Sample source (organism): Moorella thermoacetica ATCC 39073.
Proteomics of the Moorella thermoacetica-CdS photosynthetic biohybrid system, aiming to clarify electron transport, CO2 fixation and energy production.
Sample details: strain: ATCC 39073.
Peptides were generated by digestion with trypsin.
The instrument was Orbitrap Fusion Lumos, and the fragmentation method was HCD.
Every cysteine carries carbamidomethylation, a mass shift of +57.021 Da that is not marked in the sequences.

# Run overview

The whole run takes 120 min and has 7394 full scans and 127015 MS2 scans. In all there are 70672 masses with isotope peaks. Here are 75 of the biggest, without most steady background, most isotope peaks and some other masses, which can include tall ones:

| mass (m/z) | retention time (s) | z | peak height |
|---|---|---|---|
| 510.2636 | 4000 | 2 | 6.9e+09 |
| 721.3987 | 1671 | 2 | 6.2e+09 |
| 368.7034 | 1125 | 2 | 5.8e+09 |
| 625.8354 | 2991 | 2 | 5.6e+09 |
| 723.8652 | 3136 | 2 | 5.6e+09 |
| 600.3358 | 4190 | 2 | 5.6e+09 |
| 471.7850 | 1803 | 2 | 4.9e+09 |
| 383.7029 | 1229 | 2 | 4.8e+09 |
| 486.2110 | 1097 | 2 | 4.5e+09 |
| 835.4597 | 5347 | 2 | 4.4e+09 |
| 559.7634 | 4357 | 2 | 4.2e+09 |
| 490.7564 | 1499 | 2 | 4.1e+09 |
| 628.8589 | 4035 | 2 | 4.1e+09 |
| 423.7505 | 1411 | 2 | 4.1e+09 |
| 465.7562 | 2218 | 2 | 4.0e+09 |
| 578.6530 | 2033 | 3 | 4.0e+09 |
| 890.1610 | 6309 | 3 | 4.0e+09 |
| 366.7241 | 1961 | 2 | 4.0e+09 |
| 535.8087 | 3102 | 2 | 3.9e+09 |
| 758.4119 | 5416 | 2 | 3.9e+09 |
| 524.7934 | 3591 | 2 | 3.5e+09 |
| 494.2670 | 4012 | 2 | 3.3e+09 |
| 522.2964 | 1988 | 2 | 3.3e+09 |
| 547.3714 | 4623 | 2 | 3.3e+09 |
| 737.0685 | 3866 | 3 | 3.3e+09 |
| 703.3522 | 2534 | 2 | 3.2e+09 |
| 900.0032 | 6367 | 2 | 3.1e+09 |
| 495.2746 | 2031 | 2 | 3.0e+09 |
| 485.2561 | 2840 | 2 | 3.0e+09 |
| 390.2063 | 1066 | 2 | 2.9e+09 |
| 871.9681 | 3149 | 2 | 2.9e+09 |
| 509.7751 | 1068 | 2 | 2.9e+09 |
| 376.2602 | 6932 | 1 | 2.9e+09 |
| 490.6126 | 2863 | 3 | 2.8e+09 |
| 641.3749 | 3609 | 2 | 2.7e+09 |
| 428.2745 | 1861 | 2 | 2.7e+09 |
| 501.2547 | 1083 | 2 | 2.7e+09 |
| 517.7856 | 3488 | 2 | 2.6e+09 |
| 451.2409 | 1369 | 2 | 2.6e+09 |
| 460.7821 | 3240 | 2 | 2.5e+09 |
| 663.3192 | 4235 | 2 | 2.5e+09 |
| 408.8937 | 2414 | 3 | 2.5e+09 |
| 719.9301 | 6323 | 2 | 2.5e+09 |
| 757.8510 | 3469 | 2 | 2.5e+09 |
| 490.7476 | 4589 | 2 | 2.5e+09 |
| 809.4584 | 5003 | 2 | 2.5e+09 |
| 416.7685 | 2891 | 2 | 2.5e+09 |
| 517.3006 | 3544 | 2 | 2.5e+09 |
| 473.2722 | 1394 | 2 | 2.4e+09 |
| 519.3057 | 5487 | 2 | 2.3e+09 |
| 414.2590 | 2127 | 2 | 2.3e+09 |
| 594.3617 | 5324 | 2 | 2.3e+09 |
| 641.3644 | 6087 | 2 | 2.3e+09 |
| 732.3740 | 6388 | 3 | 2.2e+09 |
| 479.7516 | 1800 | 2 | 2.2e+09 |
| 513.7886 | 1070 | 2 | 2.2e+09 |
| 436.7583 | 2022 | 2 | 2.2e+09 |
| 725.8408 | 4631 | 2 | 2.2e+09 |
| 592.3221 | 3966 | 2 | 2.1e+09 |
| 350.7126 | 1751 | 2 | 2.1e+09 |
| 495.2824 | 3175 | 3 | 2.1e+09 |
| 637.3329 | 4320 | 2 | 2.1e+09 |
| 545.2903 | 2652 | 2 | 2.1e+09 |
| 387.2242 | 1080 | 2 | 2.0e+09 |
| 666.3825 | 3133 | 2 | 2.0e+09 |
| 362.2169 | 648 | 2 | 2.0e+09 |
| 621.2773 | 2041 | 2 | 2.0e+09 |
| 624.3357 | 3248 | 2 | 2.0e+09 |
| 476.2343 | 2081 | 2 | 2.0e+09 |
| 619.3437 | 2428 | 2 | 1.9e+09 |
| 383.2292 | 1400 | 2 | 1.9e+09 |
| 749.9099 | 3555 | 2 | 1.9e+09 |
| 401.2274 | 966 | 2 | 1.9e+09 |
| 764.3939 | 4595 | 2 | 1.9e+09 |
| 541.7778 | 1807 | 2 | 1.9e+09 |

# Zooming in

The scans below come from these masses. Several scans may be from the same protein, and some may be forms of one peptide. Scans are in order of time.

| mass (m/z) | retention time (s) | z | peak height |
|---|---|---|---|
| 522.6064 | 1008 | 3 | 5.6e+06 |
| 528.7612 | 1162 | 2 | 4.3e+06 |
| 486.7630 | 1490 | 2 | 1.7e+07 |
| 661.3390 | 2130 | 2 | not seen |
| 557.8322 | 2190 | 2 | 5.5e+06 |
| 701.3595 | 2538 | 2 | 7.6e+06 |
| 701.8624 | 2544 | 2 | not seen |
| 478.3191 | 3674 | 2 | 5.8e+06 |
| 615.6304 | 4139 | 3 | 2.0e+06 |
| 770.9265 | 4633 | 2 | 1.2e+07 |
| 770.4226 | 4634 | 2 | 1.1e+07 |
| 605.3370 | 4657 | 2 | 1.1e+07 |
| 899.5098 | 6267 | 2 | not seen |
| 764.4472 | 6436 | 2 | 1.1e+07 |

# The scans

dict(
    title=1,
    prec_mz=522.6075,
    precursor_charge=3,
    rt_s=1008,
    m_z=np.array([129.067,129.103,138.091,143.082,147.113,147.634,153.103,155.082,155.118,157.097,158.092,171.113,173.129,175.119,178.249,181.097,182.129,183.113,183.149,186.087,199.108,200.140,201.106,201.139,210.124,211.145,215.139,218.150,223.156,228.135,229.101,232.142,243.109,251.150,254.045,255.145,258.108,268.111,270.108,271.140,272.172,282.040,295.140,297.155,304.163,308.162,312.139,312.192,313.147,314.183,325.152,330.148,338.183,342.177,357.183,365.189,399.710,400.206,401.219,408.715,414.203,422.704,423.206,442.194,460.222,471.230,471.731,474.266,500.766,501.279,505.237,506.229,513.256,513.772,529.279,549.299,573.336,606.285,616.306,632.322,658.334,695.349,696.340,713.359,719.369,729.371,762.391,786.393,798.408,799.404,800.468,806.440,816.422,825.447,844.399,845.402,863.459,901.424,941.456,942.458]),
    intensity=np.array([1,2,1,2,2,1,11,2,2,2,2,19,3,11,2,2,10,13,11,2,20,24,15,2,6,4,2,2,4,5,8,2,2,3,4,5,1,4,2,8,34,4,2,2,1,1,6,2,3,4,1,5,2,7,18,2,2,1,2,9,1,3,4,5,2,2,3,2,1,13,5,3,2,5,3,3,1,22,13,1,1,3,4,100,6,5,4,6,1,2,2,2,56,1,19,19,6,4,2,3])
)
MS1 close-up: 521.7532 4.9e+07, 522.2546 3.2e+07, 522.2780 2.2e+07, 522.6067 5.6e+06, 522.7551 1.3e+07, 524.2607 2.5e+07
Candidate peptides: {"HIVESHGGSISVTSR": "55%"}
Annotated peaks:
175.119: y1 +R
549.299: y5
806.440: y8 +GSI
863.459: y9 +G
500.766: y10²⁺ +H
658.334: y13²⁺ +VES
251.150: b2 +HI
158.092: y1-NH3
223.156: a2

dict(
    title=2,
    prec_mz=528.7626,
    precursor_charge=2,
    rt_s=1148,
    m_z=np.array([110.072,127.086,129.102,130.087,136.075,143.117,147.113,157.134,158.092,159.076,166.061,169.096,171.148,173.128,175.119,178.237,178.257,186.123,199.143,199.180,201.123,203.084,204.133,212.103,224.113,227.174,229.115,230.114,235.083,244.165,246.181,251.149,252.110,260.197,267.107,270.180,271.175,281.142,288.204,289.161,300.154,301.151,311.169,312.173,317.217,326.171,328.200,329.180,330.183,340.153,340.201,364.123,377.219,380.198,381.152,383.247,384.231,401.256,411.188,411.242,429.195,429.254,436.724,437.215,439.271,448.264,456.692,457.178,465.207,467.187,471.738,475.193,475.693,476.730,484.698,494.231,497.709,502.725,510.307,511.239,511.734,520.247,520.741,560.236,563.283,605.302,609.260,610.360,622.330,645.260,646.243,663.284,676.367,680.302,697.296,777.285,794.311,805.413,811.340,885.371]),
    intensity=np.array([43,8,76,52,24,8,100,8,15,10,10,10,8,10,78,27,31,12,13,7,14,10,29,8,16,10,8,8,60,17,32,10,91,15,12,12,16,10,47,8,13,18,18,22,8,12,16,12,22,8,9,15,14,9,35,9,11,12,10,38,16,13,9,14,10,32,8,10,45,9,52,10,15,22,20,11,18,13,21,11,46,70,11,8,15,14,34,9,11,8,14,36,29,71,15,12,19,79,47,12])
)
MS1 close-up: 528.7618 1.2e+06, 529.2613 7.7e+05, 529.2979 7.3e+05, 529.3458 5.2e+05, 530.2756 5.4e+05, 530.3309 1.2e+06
Candidate peptides: {"NHEIDAMVK": "99%"}
Annotated peaks:
147.113: y1 +K
246.181: y2 +V
377.219: y3 +M
448.264: y4 +A
563.283: y5 +D
676.367: y6 +I
805.413: y7 +E
471.738: y8²⁺ +H
252.110: b2 +NH
381.152: b3 +E
494.231: b4 +I
609.260: b5 +D
680.302: b6 +A
811.340: b7 +M
129.102: y1-H2O
130.087: y1-NH3
235.083: b2-NH3
364.123: b3-NH3
663.284: b6-NH3
794.311: b7-NH3
224.113: a2
520.247: prec-NH3²⁺
203.084: internal AM
267.107: internal HE
300.154: internal IDA
429.195: internal EIDA
110.072: imm H

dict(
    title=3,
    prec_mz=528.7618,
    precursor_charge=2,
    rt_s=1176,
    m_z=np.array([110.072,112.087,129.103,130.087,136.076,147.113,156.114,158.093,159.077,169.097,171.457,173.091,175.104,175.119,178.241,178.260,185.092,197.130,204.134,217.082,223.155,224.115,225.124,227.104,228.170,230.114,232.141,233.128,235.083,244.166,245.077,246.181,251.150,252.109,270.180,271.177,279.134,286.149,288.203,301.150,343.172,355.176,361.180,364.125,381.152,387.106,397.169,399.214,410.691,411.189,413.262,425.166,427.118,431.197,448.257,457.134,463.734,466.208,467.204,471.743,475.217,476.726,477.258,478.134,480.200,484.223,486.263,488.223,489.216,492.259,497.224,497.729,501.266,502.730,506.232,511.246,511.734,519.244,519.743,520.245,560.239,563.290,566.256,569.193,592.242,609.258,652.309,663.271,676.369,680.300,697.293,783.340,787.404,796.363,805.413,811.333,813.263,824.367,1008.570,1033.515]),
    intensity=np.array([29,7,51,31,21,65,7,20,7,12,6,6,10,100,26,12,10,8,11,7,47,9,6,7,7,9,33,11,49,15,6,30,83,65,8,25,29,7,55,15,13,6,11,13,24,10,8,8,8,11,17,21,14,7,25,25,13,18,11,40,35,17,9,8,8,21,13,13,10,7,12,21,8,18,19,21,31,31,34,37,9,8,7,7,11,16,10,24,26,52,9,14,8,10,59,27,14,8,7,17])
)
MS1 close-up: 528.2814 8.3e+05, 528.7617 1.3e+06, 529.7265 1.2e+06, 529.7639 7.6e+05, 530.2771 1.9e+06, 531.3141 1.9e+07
Same precursor as scan 2 and at about the same time. The peaks in common include scan 2's b7, y1, y2, y4, y5, y6, y7 and y8²⁺.
Candidate peptides: {"NHEIDAMVK": "99%"}
Annotated peaks:
147.113: y1 +K
246.181: y2 +V
448.257: y4 +AM
563.290: y5 +D
676.369: y6 +I
805.413: y7 +E
471.743: y8²⁺ +H
252.109: b2 +NH
381.152: b3 +E
609.258: b5 +ID
680.300: b6 +A
811.333: b7 +M
129.103: y1-H2O
130.087: y1-NH3
228.170: y2-H2O
787.404: y7-H2O
235.083: b2-NH3
364.125: b3-NH3
592.242: b5-NH3
663.271: b6-NH3
397.169: b7-H2O²⁺
224.115: a2
652.309: a6
783.340: a7
520.245: prec-NH3²⁺
431.197: internal IDAM
110.072: imm H

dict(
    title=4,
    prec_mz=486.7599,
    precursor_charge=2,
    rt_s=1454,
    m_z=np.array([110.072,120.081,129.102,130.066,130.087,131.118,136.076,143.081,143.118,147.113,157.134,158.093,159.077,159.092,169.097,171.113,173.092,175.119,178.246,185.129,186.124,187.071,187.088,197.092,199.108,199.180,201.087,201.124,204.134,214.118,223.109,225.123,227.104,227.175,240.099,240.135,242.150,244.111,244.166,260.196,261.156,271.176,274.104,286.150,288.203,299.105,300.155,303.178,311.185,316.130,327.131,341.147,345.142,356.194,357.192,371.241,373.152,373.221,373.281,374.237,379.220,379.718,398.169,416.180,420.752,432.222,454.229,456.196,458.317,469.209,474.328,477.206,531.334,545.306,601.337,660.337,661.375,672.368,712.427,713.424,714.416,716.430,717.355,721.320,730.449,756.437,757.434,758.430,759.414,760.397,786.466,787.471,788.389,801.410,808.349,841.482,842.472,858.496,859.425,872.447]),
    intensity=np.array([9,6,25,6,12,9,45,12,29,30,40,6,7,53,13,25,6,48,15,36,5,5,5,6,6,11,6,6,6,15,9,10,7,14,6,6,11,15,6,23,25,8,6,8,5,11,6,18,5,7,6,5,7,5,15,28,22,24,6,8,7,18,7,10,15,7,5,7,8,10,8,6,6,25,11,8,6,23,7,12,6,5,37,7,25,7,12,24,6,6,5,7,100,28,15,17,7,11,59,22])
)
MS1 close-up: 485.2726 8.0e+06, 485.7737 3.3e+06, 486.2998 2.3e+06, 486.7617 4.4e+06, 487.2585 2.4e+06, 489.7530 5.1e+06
Candidate peptides: {"IAAGDLEQR": "99%"}
Annotated peaks:
175.119: y1 +R
303.178: y2 +Q
432.222: y3 +E
545.306: y4 +L
660.337: y5 +D
717.355: y6 +G
788.389: y7 +A
859.425: y8 +A
185.129: b2 +IA
158.093: y1-NH3
286.150: y2-NH3
157.134: a2
Probably co-isolated: VAEADLPTR, 2+, precursor 486.26. Ions: b2 171.113, b3 300.155, y3 373.221, y6 672.368, y7 801.410, y8 872.447

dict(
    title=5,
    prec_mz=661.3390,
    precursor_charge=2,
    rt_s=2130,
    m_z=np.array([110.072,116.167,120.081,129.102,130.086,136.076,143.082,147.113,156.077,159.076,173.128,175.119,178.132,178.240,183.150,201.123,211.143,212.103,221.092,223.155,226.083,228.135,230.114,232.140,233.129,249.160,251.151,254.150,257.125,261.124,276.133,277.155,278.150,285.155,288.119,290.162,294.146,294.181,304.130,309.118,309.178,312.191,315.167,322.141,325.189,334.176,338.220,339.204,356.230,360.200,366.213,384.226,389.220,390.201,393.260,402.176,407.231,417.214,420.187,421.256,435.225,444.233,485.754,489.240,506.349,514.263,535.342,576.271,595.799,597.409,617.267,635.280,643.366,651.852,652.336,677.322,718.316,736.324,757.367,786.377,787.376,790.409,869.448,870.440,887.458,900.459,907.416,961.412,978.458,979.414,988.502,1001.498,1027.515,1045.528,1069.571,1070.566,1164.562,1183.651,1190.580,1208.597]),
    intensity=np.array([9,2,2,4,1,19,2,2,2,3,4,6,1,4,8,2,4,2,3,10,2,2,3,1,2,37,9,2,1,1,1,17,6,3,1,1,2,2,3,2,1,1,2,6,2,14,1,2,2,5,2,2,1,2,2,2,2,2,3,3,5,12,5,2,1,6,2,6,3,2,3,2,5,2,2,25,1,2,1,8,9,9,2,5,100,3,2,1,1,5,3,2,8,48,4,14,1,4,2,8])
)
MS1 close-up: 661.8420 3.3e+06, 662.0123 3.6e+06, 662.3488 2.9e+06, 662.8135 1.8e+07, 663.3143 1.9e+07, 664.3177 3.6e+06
Candidate peptides: {"IYGTPITSEQGR": "99%"}
Annotated peaks:
175.119: y1 +R
232.140: y2 +G
360.200: y3 +Q
489.240: y4 +E
576.271: y5 +S
677.322: y6 +T
790.409: y7 +I
887.458: y8 +P
444.233: y8²⁺
988.502: y9 +T
1045.528: y10 +G
1208.597: y11 +Y
277.155: b2 +IY
334.176: b3 +G
435.225: b4 +T
869.448: y8-H2O
870.440: y8-NH3
485.754: y9-H2O²⁺
1027.515: y10-H2O
1190.580: y11-H2O
595.799: y11-H2O²⁺
417.214: b4-H2O
514.263: b5-H2O
249.160: a2
407.231: a4
652.336: prec-H2O²⁺
159.076: internal GT
183.150: internal PI-CO
211.143: internal PI
221.092: internal YG
294.181: internal TPI-H2O
304.130: internal YGT-H2O
312.191: internal TPI
322.141: internal YGT
136.076: imm Y

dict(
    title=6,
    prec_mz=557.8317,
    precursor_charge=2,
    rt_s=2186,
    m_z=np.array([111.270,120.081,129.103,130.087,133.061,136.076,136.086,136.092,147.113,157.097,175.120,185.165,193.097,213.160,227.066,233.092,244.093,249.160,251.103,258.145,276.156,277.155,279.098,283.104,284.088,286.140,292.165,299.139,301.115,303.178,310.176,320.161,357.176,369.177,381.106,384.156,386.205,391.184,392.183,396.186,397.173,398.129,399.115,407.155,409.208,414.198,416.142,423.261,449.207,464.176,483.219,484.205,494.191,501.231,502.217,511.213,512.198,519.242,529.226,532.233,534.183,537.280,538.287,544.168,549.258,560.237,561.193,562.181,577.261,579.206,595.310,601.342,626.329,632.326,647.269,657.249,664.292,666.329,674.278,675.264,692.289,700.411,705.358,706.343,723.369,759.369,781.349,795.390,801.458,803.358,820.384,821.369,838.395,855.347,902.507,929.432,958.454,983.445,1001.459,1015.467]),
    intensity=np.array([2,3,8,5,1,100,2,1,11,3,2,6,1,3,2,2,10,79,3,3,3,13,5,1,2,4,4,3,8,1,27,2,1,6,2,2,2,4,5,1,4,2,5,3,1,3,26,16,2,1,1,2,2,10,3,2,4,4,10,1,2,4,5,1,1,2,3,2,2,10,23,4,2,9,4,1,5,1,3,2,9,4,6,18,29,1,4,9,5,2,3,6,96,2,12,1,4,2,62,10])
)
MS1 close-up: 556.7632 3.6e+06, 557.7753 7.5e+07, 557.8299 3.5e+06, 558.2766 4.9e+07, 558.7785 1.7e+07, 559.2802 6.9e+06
Candidate peptides: {"VLTTVNQLAR": "90%"}
Annotated peaks:
175.120: y1 +R
601.342: y5
700.411: y6 +V
801.458: y7 +T
902.507: y8 +T
213.160: b2 +VL
185.165: a2
Probably co-isolated: VGYYLQDEK, 2+, precursor 557.78. Ions: y1 147.113, b2 157.097, y2 276.156, b3 320.161, y3 391.184, y4 519.242, y5 632.326, y6 795.390, y7 958.454

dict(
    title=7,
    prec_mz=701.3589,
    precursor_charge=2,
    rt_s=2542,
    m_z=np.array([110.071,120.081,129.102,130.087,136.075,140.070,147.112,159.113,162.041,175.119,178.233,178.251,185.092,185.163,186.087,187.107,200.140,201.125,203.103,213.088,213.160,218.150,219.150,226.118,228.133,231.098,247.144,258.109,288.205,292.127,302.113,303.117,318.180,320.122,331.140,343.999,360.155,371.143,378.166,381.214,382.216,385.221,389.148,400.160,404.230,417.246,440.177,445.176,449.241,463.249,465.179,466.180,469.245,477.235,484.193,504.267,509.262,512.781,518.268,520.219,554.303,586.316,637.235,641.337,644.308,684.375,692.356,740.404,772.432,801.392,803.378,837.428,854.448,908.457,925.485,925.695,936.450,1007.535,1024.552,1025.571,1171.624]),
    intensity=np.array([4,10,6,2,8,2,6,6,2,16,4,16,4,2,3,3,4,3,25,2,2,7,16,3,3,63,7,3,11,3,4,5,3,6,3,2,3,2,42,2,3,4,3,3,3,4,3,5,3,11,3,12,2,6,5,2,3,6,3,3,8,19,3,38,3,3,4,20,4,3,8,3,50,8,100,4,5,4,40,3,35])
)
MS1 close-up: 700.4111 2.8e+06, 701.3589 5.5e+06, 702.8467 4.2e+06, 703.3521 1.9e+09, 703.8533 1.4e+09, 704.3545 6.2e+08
Candidate peptides: {"TEFVANVSHELR": "99%"}
Annotated peaks:
175.119: y1 +R
288.205: y2 +L
417.246: y3 +E
554.303: y4 +H
641.337: y5 +S
740.404: y6 +V
854.448: y7 +N
925.485: y8 +A
463.249: y8²⁺
1024.552: y9 +V
512.781: y9²⁺
1171.624: y10 +F
586.316: y10²⁺
231.098: b2 +TE
378.166: b3 +F
477.235: b4 +V
837.428: y7-NH3
908.457: y8-NH3
1007.535: y9-NH3
504.267: y9-NH3²⁺
213.088: b2-H2O
360.155: b3-H2O
644.308: b6-H2O
203.103: a2
449.241: a4
692.356: prec-H2O²⁺
159.113: internal VS-CO
186.087: internal AN
187.107: internal VS
219.150: internal FV-CO
247.144: internal FV
318.180: internal FVA
110.071: imm H
120.081: imm F

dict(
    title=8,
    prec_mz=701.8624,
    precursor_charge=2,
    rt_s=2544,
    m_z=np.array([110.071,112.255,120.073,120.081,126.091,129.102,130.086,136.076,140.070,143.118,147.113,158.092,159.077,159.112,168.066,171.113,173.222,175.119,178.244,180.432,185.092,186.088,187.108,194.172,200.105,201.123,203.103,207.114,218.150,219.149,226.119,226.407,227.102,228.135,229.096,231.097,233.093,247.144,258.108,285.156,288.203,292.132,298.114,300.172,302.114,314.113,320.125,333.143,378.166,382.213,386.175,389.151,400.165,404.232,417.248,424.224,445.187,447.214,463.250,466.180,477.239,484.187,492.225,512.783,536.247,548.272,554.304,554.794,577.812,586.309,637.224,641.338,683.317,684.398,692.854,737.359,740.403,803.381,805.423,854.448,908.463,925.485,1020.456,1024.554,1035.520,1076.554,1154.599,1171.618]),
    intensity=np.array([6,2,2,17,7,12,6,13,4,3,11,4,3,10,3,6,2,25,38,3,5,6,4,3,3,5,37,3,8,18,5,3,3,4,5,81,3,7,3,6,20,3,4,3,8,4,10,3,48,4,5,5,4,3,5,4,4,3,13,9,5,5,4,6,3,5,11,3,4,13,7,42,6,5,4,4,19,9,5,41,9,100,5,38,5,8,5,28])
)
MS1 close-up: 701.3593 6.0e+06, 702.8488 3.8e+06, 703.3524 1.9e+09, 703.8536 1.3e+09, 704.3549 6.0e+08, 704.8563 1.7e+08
Candidate peptides: {"TEFVANVSHELR via the M+1 peak": "99%"}
Annotated peaks:
175.119: y1 +R
288.203: y2 +L
417.248: y3 +E
554.304: y4 +H
641.338: y5 +S
740.403: y6 +V
854.448: y7 +N
925.485: y8 +A
463.250: y8²⁺
1024.554: y9 +V
512.783: y9²⁺
1171.618: y10 +F
586.309: y10²⁺
231.097: b2 +TE
378.166: b3 +F
477.239: b4 +V
548.272: b5 +A
158.092: y1-NH3
908.463: y8-NH3
1154.599: y10-NH3
203.103: a2
692.854: prec-NH3²⁺
143.118: internal VA-CO
159.112: internal VS-CO
171.113: internal VA
186.088: internal AN
187.108: internal VS
219.149: internal FV-CO
247.144: internal FV
285.156: internal VAN
110.071: imm H
120.081: imm F

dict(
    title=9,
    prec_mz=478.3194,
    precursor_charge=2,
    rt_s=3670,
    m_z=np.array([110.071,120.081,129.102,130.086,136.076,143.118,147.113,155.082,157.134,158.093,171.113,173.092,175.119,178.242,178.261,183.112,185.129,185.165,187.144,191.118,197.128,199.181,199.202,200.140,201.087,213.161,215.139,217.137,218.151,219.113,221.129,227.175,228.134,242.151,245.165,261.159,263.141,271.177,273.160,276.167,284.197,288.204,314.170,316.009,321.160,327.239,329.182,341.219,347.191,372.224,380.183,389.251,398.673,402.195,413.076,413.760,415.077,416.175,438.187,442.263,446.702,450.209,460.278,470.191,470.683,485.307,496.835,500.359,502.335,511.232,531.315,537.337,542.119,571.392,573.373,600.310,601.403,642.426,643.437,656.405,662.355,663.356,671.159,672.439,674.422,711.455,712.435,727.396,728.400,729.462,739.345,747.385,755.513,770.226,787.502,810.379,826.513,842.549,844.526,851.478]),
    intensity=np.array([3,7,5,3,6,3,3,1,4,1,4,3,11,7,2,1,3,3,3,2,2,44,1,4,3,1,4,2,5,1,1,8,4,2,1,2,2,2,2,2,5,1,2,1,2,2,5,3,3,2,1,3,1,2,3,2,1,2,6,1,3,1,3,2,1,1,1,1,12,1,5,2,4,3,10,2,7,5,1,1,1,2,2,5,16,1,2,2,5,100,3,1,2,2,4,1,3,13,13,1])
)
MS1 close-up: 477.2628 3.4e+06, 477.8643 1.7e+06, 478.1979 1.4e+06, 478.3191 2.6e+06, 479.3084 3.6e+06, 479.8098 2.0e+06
Candidate peptides: {"IIGAVLTIR": "99%"}
Annotated peaks:
175.119: y1 +R
288.204: y2 +I
389.251: y3 +T
502.335: y4 +L
601.403: y5 +V
672.439: y6 +A
729.462: y7 +G
842.549: y8 +I
227.175: b2 +II
284.197: b3 +G
158.093: y1-NH3
271.177: y2-NH3
372.224: y3-NH3
485.307: y4-NH3
711.455: y7-H2O
712.435: y7-NH3
199.181: a2
143.118: internal IG-CO
171.113: internal IG
185.165: internal VL-CO
187.144: internal LT-CO
197.128: internal LT-H2O
213.161: internal VL
215.139: internal LT
228.134: internal GAV
242.151: internal IGA
341.219: internal IGAV
Probably co-isolated: AEIAAILVR, 2+, precursor 478.30. Ions: b2 201.087, b3 314.170, y4 500.359, y5 571.392, y6 642.426, y7 755.513

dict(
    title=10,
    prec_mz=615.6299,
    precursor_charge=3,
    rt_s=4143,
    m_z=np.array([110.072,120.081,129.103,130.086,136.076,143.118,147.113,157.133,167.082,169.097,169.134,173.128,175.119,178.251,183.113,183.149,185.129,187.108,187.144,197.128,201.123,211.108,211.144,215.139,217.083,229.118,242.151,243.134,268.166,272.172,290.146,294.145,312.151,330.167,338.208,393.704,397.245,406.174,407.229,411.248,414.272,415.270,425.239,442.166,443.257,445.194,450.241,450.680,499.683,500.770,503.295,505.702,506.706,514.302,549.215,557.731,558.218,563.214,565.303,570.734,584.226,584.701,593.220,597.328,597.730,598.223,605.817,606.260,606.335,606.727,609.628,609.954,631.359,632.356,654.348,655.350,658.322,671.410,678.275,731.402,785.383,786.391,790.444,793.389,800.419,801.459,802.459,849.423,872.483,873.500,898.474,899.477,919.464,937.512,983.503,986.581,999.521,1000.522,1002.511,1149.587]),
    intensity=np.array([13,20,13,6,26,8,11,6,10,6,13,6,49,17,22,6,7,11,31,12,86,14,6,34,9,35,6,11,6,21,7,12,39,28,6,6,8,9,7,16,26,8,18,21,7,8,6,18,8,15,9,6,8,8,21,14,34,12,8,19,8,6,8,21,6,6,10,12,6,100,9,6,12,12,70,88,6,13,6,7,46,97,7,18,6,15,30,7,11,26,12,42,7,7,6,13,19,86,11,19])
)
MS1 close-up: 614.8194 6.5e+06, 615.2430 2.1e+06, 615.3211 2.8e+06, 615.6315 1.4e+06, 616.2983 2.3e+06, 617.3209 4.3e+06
Candidate peptides: {"QMAGGNHPDFYLLEPR": "90%"}
Annotated peaks:
175.119: y1 +R
272.172: y2 +P
514.302: y4 +LE
790.444: y6 +YL
937.512: y7 +F
1149.587: y9 +PD
793.389: y14²⁺
678.275: b7-H2O
609.628: prec-H2O³⁺
609.954: prec-NH3³⁺
110.072: imm H
120.081: imm F
136.076: imm Y

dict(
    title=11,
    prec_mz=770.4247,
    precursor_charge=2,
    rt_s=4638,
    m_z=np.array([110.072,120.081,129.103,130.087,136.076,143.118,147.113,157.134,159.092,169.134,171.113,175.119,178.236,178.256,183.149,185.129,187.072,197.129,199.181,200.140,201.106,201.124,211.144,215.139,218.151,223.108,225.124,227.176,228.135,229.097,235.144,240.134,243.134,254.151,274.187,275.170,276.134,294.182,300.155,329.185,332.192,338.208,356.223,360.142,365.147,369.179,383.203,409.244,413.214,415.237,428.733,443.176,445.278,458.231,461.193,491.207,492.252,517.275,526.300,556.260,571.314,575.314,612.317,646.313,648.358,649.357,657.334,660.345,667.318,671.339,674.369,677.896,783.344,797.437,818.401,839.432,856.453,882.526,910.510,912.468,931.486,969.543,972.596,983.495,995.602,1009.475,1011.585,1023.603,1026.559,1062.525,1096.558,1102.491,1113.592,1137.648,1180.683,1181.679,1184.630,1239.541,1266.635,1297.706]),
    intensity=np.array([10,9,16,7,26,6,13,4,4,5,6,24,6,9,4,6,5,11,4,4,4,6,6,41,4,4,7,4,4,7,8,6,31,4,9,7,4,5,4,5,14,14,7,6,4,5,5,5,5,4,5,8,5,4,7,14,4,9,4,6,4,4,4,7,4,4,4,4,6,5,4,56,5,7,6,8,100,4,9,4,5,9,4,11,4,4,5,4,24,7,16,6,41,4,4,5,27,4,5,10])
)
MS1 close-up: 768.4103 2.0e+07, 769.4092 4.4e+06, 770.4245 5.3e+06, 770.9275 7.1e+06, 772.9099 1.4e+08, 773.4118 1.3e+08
Candidate peptides: {"EILASGLPLENEVR": "99%"}
Annotated peaks:
175.119: y1 +R
274.187: y2 +V
517.275: y4 +NE
646.313: y5 +E
856.453: y7 +PL
428.733: y7²⁺
969.543: y8 +L
1026.559: y9 +G
1113.592: y10 +S
1184.630: y11 +A
1297.706: y12 +L
649.357: y12²⁺
243.134: b2 +EI
356.223: b3 +L
571.314: b6 +ASG
1266.635: b12
839.432: y7-NH3
1096.558: y10-NH3
225.124: b2-H2O
338.208: b3-H2O
409.244: b4-H2O
215.139: a2
143.118: internal GL-CO
157.134: internal LA-CO
171.113: internal GL
183.149: internal LP-CO
185.129: internal LA
199.181: internal IL-CO
211.144: internal LP
227.176: internal IL
329.185: internal LASG

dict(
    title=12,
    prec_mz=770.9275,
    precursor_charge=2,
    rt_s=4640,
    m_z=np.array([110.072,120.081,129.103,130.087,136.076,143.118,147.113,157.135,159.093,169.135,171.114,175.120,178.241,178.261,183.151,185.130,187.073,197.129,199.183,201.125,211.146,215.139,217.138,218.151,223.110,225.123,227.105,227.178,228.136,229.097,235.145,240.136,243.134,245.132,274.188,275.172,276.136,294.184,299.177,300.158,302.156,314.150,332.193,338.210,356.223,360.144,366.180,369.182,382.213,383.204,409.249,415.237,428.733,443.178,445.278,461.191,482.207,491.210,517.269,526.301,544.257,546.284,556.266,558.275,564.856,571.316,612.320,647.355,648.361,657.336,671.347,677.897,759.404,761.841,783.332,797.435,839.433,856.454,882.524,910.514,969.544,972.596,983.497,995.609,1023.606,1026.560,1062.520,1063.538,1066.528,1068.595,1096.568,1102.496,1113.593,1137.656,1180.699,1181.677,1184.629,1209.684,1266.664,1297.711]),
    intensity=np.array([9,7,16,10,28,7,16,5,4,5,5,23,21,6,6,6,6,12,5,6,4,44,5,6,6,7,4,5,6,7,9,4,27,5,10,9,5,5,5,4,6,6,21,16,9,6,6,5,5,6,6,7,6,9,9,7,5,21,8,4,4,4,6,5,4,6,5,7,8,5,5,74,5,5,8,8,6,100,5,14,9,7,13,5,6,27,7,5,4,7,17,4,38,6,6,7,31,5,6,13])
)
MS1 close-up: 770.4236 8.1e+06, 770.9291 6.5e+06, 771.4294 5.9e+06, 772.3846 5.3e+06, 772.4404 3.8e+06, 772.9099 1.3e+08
Candidate peptides: {"EILASGLPLENEVR via the M+1 peak": "99%"}
Annotated peaks:
175.120: y1 +R
274.188: y2 +V
517.269: y4 +NE
759.404: y6 +LE
856.454: y7 +P
428.733: y7²⁺
969.544: y8 +L
1026.560: y9 +G
1113.593: y10 +S
1184.629: y11 +A
1297.711: y12 +L
243.134: b2 +EI
356.223: b3 +L
571.316: b6 +ASG
1266.664: b12
839.433: y7-NH3
1096.568: y10-NH3
225.123: b2-H2O
338.210: b3-H2O
409.249: b4-H2O
215.139: a2

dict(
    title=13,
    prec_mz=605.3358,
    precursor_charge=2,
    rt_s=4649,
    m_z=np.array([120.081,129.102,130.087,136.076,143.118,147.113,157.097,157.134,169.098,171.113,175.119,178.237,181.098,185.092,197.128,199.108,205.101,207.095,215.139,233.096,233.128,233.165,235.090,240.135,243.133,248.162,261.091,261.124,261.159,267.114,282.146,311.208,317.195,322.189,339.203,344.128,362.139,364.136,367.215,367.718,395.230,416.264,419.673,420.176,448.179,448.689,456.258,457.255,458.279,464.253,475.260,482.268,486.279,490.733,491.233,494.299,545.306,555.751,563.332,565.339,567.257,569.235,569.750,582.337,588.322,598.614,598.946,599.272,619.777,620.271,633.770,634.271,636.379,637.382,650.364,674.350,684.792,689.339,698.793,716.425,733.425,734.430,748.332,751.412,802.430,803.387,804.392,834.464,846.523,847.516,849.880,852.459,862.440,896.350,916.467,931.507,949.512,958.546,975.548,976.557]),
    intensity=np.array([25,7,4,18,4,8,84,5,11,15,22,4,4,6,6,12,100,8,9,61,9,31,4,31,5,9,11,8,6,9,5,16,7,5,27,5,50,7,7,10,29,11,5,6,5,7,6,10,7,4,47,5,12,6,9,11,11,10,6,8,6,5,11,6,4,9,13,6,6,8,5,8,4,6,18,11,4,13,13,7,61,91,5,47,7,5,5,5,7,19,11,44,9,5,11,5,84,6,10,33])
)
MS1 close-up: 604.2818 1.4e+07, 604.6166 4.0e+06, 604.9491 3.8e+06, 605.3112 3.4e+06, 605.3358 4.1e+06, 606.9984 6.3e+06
Candidate peptides: {"LFPTTSQLFR": "99%"}
Annotated peaks:
175.119: y1 +R
322.189: y2 +F
563.332: y4 +QL
650.364: y5 +S
751.412: y6 +T
852.459: y7 +T
949.512: y8 +P
475.260: y8²⁺
261.159: b2 +LF
931.507: y8-H2O
233.165: a2
120.081: imm F

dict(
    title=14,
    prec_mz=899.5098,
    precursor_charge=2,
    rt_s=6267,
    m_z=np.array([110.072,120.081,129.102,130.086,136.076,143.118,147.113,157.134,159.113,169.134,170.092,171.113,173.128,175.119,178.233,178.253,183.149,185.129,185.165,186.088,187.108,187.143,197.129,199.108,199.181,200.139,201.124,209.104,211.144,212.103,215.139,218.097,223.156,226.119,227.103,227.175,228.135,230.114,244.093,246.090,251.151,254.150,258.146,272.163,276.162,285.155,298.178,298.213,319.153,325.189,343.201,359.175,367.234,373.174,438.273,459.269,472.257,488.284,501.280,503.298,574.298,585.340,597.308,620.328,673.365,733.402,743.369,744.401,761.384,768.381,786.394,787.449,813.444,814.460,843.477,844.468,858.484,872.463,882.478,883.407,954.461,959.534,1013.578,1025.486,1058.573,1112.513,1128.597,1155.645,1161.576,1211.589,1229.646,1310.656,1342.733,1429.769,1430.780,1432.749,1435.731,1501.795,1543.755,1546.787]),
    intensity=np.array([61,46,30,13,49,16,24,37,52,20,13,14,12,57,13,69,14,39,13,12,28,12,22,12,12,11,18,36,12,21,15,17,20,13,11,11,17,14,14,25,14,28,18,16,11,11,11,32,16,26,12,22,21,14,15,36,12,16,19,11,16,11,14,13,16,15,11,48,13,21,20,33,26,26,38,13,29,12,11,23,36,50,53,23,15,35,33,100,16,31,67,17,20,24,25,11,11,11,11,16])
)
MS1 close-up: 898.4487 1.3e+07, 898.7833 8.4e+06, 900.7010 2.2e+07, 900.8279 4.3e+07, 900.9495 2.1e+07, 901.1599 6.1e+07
Candidate peptides: {"AILASITDGLVAVDQVGR": "99%"}
Annotated peaks:
175.119: y1 +R
459.269: y4 +QVG
574.298: y5 +D
673.365: y6 +V
744.401: y7 +A
843.477: y8 +V
1013.578: y10 +GL
1128.597: y11 +D
1229.646: y12 +T
1342.733: y13 +I
1429.769: y14 +S
185.129: b2 +AI
298.213: b3 +L
438.273: b5-H2O
157.134: a2
254.150: internal LAS-H2O
272.163: internal LAS
285.155: internal QVG
1430.780: y14 M+1

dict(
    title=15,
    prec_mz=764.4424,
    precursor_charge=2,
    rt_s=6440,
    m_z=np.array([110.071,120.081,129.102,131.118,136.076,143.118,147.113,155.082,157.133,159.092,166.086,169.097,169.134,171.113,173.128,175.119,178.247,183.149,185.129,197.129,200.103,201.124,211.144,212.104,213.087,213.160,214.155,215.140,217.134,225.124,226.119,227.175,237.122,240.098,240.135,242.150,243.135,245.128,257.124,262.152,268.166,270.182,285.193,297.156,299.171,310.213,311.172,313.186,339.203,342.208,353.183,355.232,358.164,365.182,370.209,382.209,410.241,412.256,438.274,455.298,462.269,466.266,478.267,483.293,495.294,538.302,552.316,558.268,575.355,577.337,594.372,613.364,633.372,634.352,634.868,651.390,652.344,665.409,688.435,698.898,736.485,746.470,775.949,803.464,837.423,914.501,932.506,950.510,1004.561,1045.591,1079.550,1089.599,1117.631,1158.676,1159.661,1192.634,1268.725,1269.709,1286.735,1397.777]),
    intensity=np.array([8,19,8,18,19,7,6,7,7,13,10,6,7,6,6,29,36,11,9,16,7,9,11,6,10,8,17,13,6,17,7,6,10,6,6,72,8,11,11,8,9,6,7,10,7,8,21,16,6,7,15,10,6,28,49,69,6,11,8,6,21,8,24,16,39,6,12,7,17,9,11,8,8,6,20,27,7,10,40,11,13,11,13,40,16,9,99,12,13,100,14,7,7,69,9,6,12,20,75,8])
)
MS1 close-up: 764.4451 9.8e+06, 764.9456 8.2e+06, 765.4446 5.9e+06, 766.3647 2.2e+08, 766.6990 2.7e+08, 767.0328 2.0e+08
Candidate peptides: {"LQQLIEDLLSLSR": "99%"}
Annotated peaks:
175.119: y1 +R
262.152: y2 +S
462.269: y4 +SL
575.355: y5 +L
688.435: y6 +L
803.464: y7 +D
932.506: y8 +E
1045.591: y9 +I
1158.676: y10 +L
1286.735: y11 +Q
242.150: b2 +LQ
370.209: b3 +Q
483.293: b4 +L
245.128: y2-NH3
914.501: y8-H2O
1268.725: y11-H2O
1269.709: y11-NH3
634.868: y11-H2O²⁺
1397.777: y12-NH3
698.898: y12-H2O²⁺
225.124: b2-NH3
353.183: b3-NH3
466.266: b4-NH3
214.155: a2
455.298: a4
173.128: internal LS-CO
201.124: internal LS
215.140: internal IE-CO
227.175: internal LI
243.135: internal IE
257.124: internal QQ
355.232: internal QLI
358.164: internal IED

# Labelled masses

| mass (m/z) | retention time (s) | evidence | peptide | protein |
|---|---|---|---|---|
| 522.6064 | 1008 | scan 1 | HIVESHGGSISVTSR (uncertain) | histidine kinase (Q2RFL3), if the peptide is right |
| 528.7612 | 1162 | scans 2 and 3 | NHEIDAMVK | histidine kinase (Q2RFL3) |
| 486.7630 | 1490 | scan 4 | IAAGDLEQR | histidine kinase (Q2RFL3) |
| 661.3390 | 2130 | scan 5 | IYGTPITSEQGR | histidine kinase (Q2RFL3) |
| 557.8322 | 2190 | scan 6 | VLTTVNQLAR | histidine kinase (Q2RFL3) |
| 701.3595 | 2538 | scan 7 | TEFVANVSHELR | histidine kinase (Q2RFL3) |
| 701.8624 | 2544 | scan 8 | TEFVANVSHELR via the M+1 peak | histidine kinase (Q2RFL3) |
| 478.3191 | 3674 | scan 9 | IIGAVLTIR | histidine kinase (Q2RFL3) |
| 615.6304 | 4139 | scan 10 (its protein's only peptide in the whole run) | QMAGGNHPDFYLLEPR | DNA-directed DNA polymerase (Q2RMF7) (rests on one peptide) |
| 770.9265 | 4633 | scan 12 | EILASGLPLENEVR via the M+1 peak | histidine kinase (Q2RFL3) |
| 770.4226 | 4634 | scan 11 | EILASGLPLENEVR | histidine kinase (Q2RFL3) |
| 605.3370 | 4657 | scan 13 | LFPTTSQLFR | histidine kinase (Q2RFL3) |
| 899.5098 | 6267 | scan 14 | AILASITDGLVAVDQVGR | histidine kinase (Q2RFL3) |
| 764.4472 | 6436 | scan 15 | LQQLIEDLLSLSR | histidine kinase (Q2RFL3) |

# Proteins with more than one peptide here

- Scans 2, 3, 4, 5, 6, 7, 8, 9, 11, 12, 13, 14 and 15: 10 peptides of histidine kinase (Moth_2494, Q2RFL3). These scans cover residues 92-100, 139-156, 186-239, 252-263, 301-313 and 335-344 of its 489 residues. Scan 1 may belong here too.